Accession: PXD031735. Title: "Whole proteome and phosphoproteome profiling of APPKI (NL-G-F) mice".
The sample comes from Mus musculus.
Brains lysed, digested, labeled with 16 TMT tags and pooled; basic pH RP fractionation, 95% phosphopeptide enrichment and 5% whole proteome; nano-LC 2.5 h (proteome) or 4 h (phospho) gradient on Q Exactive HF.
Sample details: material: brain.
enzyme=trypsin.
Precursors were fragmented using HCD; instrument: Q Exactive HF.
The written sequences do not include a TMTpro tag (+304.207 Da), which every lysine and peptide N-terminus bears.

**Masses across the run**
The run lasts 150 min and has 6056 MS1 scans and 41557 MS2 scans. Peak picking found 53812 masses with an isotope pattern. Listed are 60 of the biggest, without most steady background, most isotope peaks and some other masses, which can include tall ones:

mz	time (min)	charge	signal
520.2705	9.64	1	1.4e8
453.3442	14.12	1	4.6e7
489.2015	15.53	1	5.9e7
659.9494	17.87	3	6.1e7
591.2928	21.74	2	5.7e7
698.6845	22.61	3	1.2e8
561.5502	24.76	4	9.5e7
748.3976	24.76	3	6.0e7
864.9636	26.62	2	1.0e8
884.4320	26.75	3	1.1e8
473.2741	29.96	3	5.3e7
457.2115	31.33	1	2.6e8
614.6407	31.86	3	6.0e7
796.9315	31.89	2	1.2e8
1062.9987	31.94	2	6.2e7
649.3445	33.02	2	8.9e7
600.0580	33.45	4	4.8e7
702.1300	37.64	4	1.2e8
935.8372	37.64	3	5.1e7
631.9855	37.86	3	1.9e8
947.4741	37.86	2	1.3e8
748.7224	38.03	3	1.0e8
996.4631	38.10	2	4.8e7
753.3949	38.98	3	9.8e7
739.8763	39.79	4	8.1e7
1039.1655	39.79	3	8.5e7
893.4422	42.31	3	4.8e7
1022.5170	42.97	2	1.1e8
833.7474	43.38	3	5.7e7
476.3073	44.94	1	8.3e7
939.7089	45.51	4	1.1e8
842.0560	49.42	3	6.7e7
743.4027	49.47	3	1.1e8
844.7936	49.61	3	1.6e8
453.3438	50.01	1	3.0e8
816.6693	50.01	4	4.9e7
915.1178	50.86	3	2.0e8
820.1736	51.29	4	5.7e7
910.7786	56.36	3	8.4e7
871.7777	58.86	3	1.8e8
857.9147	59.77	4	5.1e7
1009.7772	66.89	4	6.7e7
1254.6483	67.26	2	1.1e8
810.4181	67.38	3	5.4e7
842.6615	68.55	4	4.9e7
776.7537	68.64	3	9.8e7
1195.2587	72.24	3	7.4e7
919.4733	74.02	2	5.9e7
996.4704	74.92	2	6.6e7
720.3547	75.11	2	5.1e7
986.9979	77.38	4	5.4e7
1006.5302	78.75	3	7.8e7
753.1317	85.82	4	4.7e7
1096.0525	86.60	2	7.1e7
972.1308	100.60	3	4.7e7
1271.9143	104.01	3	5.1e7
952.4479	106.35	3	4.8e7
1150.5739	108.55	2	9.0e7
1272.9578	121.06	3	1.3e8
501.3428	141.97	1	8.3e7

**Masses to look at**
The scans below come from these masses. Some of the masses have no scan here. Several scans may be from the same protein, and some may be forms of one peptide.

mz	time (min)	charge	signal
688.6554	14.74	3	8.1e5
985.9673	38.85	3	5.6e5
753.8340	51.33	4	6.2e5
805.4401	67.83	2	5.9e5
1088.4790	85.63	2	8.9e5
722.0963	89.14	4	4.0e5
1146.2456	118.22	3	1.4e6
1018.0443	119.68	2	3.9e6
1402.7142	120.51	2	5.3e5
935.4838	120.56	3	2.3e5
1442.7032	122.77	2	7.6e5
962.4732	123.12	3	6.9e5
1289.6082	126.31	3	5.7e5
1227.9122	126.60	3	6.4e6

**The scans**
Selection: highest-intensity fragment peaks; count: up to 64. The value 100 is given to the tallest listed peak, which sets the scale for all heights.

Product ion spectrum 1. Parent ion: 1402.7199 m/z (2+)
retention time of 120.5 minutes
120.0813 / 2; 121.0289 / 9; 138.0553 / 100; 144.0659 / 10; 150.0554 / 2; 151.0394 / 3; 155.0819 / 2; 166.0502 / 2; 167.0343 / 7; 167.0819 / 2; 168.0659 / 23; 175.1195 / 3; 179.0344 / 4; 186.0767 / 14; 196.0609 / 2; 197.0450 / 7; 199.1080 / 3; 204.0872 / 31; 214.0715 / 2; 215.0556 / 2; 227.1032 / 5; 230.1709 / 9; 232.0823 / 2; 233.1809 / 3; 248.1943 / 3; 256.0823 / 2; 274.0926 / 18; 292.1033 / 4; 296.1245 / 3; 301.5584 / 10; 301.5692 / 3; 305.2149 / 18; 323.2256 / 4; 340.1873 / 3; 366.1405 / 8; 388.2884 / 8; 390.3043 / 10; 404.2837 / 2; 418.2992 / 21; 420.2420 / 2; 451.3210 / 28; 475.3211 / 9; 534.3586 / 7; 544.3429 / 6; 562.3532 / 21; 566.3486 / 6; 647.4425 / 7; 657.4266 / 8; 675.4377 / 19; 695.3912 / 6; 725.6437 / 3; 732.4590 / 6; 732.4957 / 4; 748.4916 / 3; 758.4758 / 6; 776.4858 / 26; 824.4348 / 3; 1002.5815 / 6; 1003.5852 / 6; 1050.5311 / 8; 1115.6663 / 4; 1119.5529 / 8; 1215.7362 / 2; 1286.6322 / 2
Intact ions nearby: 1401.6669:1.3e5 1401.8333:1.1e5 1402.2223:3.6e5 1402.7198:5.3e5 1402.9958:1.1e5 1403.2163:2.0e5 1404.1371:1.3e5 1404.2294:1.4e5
Peaks accounted for:
ion	m/z
y1	451.3210
y2	566.3486
y3	695.3912
y4	824.4348
y6	1050.5311
b1	418.2992
b2	475.3211
b3	562.3532
b4	675.4377
b5	776.4858
b7	1002.5815
b8	1115.6663
y7-H3PO4	1119.5529
b3-H2O	544.3429
b4-H2O	657.4266
b5-H2O	758.4758
a1	390.3043
a3	534.3586
a4	647.4425
a5	748.4916
int(PEI)	340.1873
intact tag	305.2149
b7 13C	1003.5852
Match: LGSLTPEIVSTPSS(ph)PEEEDK picked at isotope +1 (50%); else LGSLTPEIVST(ph)PSSPEEEDK picked at isotope +1 (25%); else LGSLTPEIVS(ph)TPSSPEEEDK picked at isotope +1 (10%); else LGSLTPEIVSTPS(ph)SPEEEDK picked at isotope +1 (10%)
Same sequence; the site is what is uncertain.

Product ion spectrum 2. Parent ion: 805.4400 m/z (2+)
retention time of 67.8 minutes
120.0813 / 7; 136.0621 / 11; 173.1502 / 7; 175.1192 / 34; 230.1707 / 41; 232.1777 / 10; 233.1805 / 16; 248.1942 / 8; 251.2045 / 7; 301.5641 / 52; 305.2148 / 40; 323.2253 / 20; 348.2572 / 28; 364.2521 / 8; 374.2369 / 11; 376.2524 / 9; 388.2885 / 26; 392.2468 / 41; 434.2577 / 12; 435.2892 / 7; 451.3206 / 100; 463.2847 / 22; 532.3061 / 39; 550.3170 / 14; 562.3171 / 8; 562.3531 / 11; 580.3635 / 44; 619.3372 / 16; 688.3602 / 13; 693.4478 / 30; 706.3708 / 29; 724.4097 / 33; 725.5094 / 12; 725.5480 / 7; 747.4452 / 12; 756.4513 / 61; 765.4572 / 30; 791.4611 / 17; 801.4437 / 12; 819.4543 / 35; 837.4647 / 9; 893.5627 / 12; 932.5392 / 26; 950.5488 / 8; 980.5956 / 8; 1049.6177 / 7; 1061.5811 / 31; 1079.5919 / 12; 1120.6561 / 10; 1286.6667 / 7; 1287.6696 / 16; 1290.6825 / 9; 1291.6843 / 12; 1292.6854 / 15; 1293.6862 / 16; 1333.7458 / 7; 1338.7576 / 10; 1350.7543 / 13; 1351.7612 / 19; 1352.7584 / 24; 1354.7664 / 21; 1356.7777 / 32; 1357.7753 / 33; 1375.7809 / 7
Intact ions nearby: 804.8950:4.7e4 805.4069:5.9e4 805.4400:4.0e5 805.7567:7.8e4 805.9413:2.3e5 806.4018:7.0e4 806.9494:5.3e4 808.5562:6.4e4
Peaks accounted for:
ion	m/z
y1	451.3206
y2	580.3635
y3	693.4478
y5	893.5627
y6	980.5956
b1	392.2468
b2	463.2847
y2-H2O	562.3531
y7-H3PO4	1049.6177
y8-H3PO4	1120.6561
b3-H3PO4	532.3061
b4-H3PO4	619.3372
b5-H3PO4	706.3708
b6-H3PO4	819.4543
b7-H3PO4	932.5392
b8-H3PO4	1061.5811
a1	364.2521
a2	435.2892
precursor-H3PO4++	756.4513
intact tag	305.2148
Match: SAS(ph)SSLLEK (55%); else SASS(ph)SLLEK (40%)
Same sequence; the site is what is uncertain.

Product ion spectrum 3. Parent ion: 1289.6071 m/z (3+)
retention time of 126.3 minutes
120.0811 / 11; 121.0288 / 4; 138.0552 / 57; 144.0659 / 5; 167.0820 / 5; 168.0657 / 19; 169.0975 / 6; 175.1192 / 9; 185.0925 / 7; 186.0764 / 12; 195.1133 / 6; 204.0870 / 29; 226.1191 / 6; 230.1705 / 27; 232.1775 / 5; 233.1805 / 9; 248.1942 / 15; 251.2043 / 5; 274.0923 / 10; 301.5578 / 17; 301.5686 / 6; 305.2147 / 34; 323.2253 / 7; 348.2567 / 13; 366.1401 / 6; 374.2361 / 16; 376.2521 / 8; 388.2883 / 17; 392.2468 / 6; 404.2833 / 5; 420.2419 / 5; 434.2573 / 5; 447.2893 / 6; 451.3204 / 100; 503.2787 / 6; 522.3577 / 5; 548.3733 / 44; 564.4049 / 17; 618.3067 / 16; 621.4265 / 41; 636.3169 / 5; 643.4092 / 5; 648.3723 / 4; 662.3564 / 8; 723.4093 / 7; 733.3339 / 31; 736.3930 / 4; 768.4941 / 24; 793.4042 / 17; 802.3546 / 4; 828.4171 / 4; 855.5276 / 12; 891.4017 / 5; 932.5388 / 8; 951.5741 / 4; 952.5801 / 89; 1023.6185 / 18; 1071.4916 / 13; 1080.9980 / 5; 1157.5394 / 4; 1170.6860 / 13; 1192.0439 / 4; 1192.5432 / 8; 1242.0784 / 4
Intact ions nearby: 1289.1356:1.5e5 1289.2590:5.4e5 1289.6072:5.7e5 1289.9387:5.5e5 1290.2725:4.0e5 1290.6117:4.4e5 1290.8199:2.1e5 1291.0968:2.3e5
Peaks accounted for:
ion	m/z
y1	451.3204
y2	564.4049
y3	621.4265
y4	768.4941
y5	855.5276
y6	952.5801
y7	1023.6185
y8	1170.6860
b2-H3PO4	503.2787
b3-H3PO4	618.3067
b4-H3PO4	733.3339
b6-H3PO4	891.4017
b7-H3PO4++	662.3564
b9-H3PO4++	793.4042
int(PS-H2O)	167.0820
int(AP)	169.0975
int(PS)	185.0925
imm. F	120.0811
intact tag	305.2147
Match: S(ph)EDDSAKFDS(ph)NEEDTASVFAPSFGLK picked at isotope +1 (35%); else S(ph)EDDSAKFDSNEEDTAS(ph)VFAPSFGLK picked at isotope +1 (30%); else S(ph)EDDSAKFDSNEEDT(ph)ASVFAPSFGLK picked at isotope +1 (25%)
Same sequence; the site is what is uncertain.

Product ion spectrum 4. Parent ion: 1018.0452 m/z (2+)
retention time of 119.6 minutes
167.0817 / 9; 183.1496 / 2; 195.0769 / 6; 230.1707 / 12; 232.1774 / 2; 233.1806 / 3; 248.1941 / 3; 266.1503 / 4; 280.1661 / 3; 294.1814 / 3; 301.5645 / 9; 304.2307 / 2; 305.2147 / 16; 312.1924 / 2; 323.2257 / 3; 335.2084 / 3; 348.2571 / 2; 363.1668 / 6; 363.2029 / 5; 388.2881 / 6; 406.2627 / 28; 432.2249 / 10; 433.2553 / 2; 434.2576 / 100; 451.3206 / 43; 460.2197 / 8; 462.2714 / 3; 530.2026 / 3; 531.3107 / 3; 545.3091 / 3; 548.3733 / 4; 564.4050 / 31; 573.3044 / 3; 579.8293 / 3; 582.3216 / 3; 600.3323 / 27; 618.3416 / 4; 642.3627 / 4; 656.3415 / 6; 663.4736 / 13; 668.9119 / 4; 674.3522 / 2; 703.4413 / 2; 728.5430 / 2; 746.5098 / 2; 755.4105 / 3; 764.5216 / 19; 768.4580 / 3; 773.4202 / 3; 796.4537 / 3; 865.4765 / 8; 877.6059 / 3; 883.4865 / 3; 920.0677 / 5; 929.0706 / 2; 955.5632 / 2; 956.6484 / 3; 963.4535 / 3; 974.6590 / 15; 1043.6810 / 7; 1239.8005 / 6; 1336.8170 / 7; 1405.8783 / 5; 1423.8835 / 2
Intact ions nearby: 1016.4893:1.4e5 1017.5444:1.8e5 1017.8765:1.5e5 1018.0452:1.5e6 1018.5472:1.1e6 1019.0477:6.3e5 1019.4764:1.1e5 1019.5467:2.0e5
Peaks accounted for:
ion	m/z
y1	451.3206
y2	564.4050
y3	663.4736
y4	764.5216
y5	877.6059
y6	974.6590
b1	434.2576
b2	531.3107
y4-H2O	746.5098
y6-H2O	956.6484
y7-H3PO4	1043.6810
y9-H3PO4	1239.8005
b3-H3PO4	600.3323
b5-H3PO4	796.4537
b6-H3PO4	963.4535
a1	406.2627
int(PIT-H2O)	294.1814
int(PIT)	312.1924
intact tag	305.2147
Match: EPS(ph)PVS(ph)PITVLK (99%)

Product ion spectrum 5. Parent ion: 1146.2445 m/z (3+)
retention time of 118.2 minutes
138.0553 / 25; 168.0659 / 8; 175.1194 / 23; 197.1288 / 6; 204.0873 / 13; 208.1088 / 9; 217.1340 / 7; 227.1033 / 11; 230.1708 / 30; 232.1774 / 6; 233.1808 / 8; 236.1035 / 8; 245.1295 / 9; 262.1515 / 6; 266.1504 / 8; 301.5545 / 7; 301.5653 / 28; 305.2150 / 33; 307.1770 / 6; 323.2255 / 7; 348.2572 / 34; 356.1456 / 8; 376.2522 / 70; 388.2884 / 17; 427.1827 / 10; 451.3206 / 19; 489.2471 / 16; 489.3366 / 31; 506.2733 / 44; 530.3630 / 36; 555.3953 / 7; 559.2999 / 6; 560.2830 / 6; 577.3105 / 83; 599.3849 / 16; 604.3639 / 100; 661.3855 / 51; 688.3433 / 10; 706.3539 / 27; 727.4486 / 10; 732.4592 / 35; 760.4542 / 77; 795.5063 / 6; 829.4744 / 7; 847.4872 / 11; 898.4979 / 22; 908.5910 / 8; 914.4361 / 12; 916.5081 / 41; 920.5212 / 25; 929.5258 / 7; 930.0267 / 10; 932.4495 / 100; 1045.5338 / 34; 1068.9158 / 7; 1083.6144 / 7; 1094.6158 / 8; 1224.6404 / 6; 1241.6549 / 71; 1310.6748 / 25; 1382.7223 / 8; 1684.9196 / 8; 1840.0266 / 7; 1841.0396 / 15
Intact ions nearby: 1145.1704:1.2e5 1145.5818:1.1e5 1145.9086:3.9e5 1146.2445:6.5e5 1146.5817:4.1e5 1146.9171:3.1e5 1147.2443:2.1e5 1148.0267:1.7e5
Peaks accounted for:
ion	m/z
y1	175.1194
y2	262.1515
y4	506.2733
y5	577.3105
y6	706.3539
y8	932.4495
y9	1045.5338
y11	1241.6549
y14++	929.5258
b1	376.2522
b2	489.3366
b3	604.3639
b4	661.3855
b5	760.4542
y4-NH3	489.2471
y4-NH3++	245.1295
y5-H2O	559.2999
y5-NH3	560.2830
y6-H2O	688.3433
y8-H2O	914.4361
y12-H2O	1310.6748
y14-H2O	1840.0266
y14-H2O++	920.5212
b6-H3PO4	829.4744
a1	348.2572
a5	732.4592
int(PV)	197.1288
int(PE)	227.1033
int(PEE)	356.1456
int(PEEA)	427.1827
int(PK)	530.3630
intact tag	305.2150
y14++ 13C	930.0267
y14-H2O 13C	1841.0396
Match: ALN(deam)GVS(ph)S(ph)PVSSNPKSPVLPEEAPFSR picked at isotope +1 (90%)

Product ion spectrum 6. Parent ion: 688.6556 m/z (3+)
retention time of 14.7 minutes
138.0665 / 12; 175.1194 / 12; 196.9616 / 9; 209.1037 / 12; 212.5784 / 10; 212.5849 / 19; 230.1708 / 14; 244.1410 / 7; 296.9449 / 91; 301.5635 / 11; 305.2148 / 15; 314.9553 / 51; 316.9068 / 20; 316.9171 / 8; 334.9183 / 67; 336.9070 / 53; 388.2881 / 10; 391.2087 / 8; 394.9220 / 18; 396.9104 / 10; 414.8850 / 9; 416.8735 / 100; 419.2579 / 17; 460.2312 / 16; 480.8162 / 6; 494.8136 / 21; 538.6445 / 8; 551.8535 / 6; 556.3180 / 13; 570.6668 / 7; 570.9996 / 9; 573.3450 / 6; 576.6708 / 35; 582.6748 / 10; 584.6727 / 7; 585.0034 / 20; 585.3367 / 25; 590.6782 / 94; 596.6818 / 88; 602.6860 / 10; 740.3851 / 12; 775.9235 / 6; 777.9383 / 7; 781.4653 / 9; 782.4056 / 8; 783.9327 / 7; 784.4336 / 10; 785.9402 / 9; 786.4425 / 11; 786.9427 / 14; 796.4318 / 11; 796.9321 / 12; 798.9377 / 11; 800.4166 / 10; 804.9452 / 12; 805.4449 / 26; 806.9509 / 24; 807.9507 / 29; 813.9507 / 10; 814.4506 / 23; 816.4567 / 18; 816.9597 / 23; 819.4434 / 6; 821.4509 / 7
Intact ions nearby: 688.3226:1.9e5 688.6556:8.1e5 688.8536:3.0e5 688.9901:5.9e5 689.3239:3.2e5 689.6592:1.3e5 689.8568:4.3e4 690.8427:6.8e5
Peaks accounted for:
ion	m/z
y1	175.1194
b1	419.2579
b2	556.3180
b3++	494.8136
y2-H3PO4	244.1410
y3-H3PO4	391.2087
intact tag	305.2148
Match: NHKPS(ph)RS(ph)FS(ph)R (70%); else something else (30%)

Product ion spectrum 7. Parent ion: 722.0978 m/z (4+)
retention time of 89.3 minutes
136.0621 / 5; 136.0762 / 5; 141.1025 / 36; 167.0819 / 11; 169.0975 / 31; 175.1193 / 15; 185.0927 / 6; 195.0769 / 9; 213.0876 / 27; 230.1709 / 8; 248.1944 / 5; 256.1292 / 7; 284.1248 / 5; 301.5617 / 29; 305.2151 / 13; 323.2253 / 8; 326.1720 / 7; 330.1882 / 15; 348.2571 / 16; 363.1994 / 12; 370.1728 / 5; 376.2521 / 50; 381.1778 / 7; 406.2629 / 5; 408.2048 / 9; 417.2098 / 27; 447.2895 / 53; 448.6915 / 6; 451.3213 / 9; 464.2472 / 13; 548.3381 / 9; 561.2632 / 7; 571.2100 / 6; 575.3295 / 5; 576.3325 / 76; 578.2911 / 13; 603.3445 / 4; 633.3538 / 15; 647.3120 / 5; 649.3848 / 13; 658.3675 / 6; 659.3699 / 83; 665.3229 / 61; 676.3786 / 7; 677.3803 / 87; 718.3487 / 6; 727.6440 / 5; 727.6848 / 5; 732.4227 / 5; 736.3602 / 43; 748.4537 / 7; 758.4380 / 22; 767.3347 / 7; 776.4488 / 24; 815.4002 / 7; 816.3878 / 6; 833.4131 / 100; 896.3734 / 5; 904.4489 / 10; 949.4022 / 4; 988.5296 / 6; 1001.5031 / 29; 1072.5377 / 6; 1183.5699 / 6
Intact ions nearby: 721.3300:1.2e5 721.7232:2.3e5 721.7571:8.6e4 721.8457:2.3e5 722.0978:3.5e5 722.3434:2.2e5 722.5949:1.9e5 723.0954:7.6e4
Peaks accounted for: none
Match: none found

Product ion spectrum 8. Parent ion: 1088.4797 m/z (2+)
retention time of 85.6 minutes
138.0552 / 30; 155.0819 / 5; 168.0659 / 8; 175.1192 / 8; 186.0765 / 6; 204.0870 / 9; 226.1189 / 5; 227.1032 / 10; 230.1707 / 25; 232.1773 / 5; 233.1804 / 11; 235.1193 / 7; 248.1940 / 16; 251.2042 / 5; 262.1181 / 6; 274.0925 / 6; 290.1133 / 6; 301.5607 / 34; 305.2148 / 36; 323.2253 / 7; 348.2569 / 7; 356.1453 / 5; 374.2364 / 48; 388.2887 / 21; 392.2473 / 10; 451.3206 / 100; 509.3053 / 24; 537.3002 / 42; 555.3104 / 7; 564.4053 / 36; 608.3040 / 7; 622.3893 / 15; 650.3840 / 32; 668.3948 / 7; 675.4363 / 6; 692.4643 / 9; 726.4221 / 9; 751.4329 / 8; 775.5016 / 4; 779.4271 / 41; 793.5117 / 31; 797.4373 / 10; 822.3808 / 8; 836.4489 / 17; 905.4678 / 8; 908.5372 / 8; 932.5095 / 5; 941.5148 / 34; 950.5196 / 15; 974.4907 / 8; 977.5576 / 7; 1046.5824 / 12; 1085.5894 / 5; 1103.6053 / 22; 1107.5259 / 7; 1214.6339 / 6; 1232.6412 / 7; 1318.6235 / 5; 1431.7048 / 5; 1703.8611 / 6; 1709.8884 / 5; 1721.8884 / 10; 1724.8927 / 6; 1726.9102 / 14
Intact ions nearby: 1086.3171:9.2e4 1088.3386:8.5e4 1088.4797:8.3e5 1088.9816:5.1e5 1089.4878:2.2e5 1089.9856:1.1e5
Peaks accounted for: none
Match: no reliable match

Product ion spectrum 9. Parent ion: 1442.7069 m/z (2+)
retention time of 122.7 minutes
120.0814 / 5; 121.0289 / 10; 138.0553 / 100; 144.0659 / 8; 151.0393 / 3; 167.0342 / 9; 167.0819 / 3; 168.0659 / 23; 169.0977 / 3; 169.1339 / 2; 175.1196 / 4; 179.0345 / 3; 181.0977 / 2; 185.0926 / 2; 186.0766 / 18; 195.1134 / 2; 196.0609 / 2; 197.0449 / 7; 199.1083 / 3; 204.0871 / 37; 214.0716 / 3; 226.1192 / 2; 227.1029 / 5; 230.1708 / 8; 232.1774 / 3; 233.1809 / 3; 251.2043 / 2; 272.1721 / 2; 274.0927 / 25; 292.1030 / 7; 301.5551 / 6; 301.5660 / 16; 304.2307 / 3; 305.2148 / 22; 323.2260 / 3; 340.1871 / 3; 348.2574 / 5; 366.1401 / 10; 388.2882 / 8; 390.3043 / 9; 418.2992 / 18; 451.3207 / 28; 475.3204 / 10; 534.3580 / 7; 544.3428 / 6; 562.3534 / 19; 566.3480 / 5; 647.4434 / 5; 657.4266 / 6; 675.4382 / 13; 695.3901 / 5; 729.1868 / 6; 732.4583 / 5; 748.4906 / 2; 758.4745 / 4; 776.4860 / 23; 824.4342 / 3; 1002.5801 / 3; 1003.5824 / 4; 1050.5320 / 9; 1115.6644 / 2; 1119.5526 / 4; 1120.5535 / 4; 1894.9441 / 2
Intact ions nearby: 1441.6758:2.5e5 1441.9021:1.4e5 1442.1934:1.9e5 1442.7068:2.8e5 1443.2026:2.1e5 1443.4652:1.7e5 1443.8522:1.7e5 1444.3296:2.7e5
Peaks accounted for:
ion	m/z
y1	451.3207
y2	566.3480
y3	695.3901
y4	824.4342
y6	1050.5320
b1	418.2992
b2	475.3204
b3	562.3534
b4	675.4382
b5	776.4860
b7	1002.5801
b8	1115.6644
y7-H3PO4	1119.5526
b3-H2O	544.3428
b4-H2O	657.4266
b5-H2O	758.4745
a1	390.3043
a3	534.3580
a4	647.4434
a5	748.4906
int(PEI)	340.1871
intact tag	305.2148
b7 13C	1003.5824
y7-H3PO4 13C	1120.5535
Match: LGSLTPEIVST(ph)PSS(ph)PEEEDK picked at isotope +1 (45%); else LGSLTPEIVS(ph)TPSS(ph)PEEEDK picked at isotope +1 (35%); else LGSLTPEIVSTPS(ph)S(ph)PEEEDK picked at isotope +1 (15%)
Same sequence; the site is what is uncertain.

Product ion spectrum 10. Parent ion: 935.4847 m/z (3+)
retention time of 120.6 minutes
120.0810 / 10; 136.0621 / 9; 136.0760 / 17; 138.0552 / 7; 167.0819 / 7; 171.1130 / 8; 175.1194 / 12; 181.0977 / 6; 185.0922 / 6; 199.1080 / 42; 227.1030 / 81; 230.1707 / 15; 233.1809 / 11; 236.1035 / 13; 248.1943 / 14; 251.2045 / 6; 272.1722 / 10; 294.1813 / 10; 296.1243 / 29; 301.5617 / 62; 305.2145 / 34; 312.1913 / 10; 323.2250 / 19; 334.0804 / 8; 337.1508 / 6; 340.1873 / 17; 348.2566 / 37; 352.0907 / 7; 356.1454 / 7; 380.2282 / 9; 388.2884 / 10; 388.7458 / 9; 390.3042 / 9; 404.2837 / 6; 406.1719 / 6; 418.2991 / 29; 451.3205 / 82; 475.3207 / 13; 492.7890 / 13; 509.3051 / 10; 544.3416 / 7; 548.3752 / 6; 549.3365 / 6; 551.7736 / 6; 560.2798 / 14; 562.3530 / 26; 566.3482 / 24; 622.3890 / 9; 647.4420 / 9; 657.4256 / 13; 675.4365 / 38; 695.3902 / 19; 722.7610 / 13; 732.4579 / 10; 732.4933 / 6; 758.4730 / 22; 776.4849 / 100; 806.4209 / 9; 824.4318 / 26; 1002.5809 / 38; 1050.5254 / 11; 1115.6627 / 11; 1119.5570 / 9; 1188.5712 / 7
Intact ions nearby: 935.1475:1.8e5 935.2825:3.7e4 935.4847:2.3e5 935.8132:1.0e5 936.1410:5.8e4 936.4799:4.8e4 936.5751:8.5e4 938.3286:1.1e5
Peaks accounted for:
ion	m/z
y1	451.3205
y2	566.3482
y3	695.3902
y4	824.4318
y6	1050.5254
b1	418.2991
b2	475.3207
b3	562.3530
b4	675.4365
b5	776.4849
b7	1002.5809
b8	1115.6627
y4-H2O	806.4209
y7-H3PO4	1119.5570
y7-H3PO4++	560.2798
b3-H2O	544.3416
b4-H2O	657.4256
b5-H2O	758.4730
a1	390.3042
a4	647.4420
int(PS-H2O)	167.0819
int(TP-CO)	171.1130
int(TP-H2O)	181.0977
int(PS)	185.0922
int(TP)	199.1080
int(PE)	227.1030
int(LTP-H2O)	294.1813
int(LTP)	312.1913
int(PSS(ph)-H2O)	334.0804
int(PEI)	340.1873
int(PSS(ph))	352.0907
int(PEE)	356.1454
intact tag	305.2145
Match: LGSLTPEIVSTPSS(ph)PEEEDK picked at isotope +1 (65%); else LGSLTPEIVST(ph)PSSPEEEDK picked at isotope +1 (20%); else LGSLTPEIVS(ph)TPSSPEEEDK picked at isotope +1 (5%); else LGSLTPEIVSTPS(ph)SPEEEDK picked at isotope +1 (5%)
Same sequence; the site is what is uncertain.

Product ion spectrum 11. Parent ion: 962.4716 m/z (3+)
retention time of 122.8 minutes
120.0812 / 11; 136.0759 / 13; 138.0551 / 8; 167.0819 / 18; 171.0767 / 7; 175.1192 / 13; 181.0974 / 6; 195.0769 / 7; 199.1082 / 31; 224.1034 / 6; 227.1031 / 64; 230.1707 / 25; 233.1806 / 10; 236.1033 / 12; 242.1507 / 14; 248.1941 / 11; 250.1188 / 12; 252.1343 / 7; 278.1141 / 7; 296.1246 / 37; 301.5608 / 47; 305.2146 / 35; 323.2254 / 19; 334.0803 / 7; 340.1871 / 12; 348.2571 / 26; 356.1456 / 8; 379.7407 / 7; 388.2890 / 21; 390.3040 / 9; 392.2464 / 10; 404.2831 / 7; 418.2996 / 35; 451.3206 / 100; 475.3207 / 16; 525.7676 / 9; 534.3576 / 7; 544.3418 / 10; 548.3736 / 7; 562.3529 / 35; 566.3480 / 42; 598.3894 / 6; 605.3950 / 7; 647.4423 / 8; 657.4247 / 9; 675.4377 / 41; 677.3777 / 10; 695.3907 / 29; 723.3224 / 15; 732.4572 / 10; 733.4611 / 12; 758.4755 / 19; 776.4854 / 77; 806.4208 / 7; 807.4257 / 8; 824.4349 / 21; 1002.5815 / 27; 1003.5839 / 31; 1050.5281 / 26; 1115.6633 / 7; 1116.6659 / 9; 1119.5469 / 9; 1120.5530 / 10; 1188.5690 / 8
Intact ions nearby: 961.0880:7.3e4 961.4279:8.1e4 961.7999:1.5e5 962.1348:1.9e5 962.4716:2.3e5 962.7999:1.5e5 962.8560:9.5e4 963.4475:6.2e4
Peaks accounted for:
ion	m/z
y1	451.3206
y2	566.3480
y3	695.3907
y4	824.4349
y6	1050.5281
y6++	525.7676
b1	418.2996
b2	475.3207
b3	562.3529
b4	675.4377
b5	776.4854
b7	1002.5815
b8	1115.6633
y3-H2O	677.3777
y4-H2O	806.4208
y7-H3PO4	1119.5469
b3-H2O	544.3418
b4-H2O	657.4247
b5-H2O	758.4755
a1	390.3040
a3	534.3576
a4	647.4423
int(TP-H2O)	181.0974
int(TP)	199.1082
int(PE)	227.1031
int(PEI)	340.1871
int(PEE)	356.1456
intact tag	305.2146
y4-H2O 13C	807.4257
b7 13C	1003.5839
b8 13C	1116.6659
y7-H3PO4 13C	1120.5530
Match: LGSLTPEIVST(ph)PSS(ph)PEEEDK picked at isotope +2 (45%); else LGSLTPEIVSTPS(ph)S(ph)PEEEDK picked at isotope +2 (20%); else LGSLTPEIVS(ph)TPSS(ph)PEEEDK picked at isotope +2 (20%); else LGSLTPEIVS(ph)T(ph)PSSPEEEDK picked at isotope +2 (5%)
Same sequence; the site is what is uncertain.

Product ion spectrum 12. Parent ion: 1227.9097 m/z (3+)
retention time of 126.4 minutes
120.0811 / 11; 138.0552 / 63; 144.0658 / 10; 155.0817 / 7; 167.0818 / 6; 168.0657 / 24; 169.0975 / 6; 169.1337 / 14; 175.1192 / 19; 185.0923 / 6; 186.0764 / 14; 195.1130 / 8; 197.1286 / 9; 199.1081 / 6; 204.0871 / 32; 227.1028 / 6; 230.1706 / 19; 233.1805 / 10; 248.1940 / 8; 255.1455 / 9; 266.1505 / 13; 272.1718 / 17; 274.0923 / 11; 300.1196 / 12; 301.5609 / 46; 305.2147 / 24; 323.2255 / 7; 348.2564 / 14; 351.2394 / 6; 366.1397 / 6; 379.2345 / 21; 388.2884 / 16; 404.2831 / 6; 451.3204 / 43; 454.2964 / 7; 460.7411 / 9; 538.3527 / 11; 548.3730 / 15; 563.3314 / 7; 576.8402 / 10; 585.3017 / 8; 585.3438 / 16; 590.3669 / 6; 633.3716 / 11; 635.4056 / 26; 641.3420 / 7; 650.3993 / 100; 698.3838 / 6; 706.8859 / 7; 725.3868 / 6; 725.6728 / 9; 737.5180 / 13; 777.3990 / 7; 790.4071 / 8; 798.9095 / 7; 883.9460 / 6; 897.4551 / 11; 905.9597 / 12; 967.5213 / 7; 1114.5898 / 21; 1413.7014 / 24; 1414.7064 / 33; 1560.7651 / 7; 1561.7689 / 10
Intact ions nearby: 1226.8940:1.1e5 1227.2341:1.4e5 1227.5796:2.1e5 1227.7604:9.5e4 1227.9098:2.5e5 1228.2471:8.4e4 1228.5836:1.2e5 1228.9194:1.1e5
Peaks accounted for:
ion	m/z
y1	175.1192
y2	272.1718
y6	650.3993
y9	967.5213
y10	1114.5898
y13	1413.7014
y14	1560.7651
b1	737.5180
y2-NH3	255.1455
y6-NH3	633.3716
b3-H3PO4++	454.2964
b5-H3PO4++	585.3438
b7-H3PO4++	706.8859
int(PPA)	266.1505
int(PSD)	300.1196
int(PPAL)	379.2345
imm. F	120.0811
intact tag	305.2147
y13 13C	1414.7064
y14 13C	1561.7689
Match: KTS(ph)FDQDS(ph)DVDIFPSDFTSEPPALPR picked at isotope +2 (65%); else KT(ph)SFDQDS(ph)DVDIFPSDFTSEPPALPR picked at isotope +2 (20%)
Same sequence; the site is what is uncertain.

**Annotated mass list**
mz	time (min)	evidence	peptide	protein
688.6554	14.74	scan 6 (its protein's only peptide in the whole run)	NHKPS(ph)RS(ph)FS(ph)R (uncertain)	Srsf3, if the peptide is right (rests on one peptide)
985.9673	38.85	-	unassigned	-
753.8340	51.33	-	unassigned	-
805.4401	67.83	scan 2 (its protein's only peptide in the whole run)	SAS(ph)SSLLEK (site uncertain)	Ppp1r12c (rests on one peptide)
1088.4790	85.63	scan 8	unassigned	-
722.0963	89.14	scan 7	unassigned	-
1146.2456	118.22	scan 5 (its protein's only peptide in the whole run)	ALN(deam)GVS(ph)S(ph)PVSSNPKSPVLPEEAPFSR picked at isotope +1	Ppp1r12c (rests on one peptide)
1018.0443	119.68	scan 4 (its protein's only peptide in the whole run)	EPS(ph)PVS(ph)PITVLK	Chrna4 (rests on one peptide)
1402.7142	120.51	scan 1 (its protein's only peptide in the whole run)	LGSLTPEIVSTPSS(ph)PEEEDK picked at isotope +1 (site uncertain)	Ubxn2b (rests on one peptide)
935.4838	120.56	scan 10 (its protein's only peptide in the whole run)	LGSLTPEIVSTPSS(ph)PEEEDK picked at isotope +1 (site uncertain)	Ubxn2b (rests on one peptide)
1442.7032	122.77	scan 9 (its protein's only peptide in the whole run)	LGSLTPEIVST(ph)PSS(ph)PEEEDK picked at isotope +1 (site uncertain)	Ubxn2b (rests on one peptide)
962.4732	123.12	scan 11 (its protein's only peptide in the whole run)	LGSLTPEIVST(ph)PSS(ph)PEEEDK picked at isotope +2 (site uncertain)	Ubxn2b (rests on one peptide)
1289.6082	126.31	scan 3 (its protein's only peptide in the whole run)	S(ph)EDDSAKFDS(ph)NEEDTASVFAPSFGLK picked at isotope +1 (site uncertain)	Top2b (rests on one peptide)
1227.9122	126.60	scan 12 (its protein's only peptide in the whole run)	KTS(ph)FDQDS(ph)DVDIFPSDFTSEPPALPR picked at isotope +2 (site uncertain)	Top2b (rests on one peptide)

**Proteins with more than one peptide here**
- Scans 2 and 5: 2 peptides of Protein phosphatase 1 regulatory subunit 12C (Ppp1r12c, Q3UMT1). These scans cover residues 397-422 and 452-460 of its 782 residues.
- Scans 3 and 12: 2 peptides of DNA topoisomerase 2-beta (Top2b, Q64511). These scans cover residues 1444-1469 and 1561-1586 of its 1612 residues.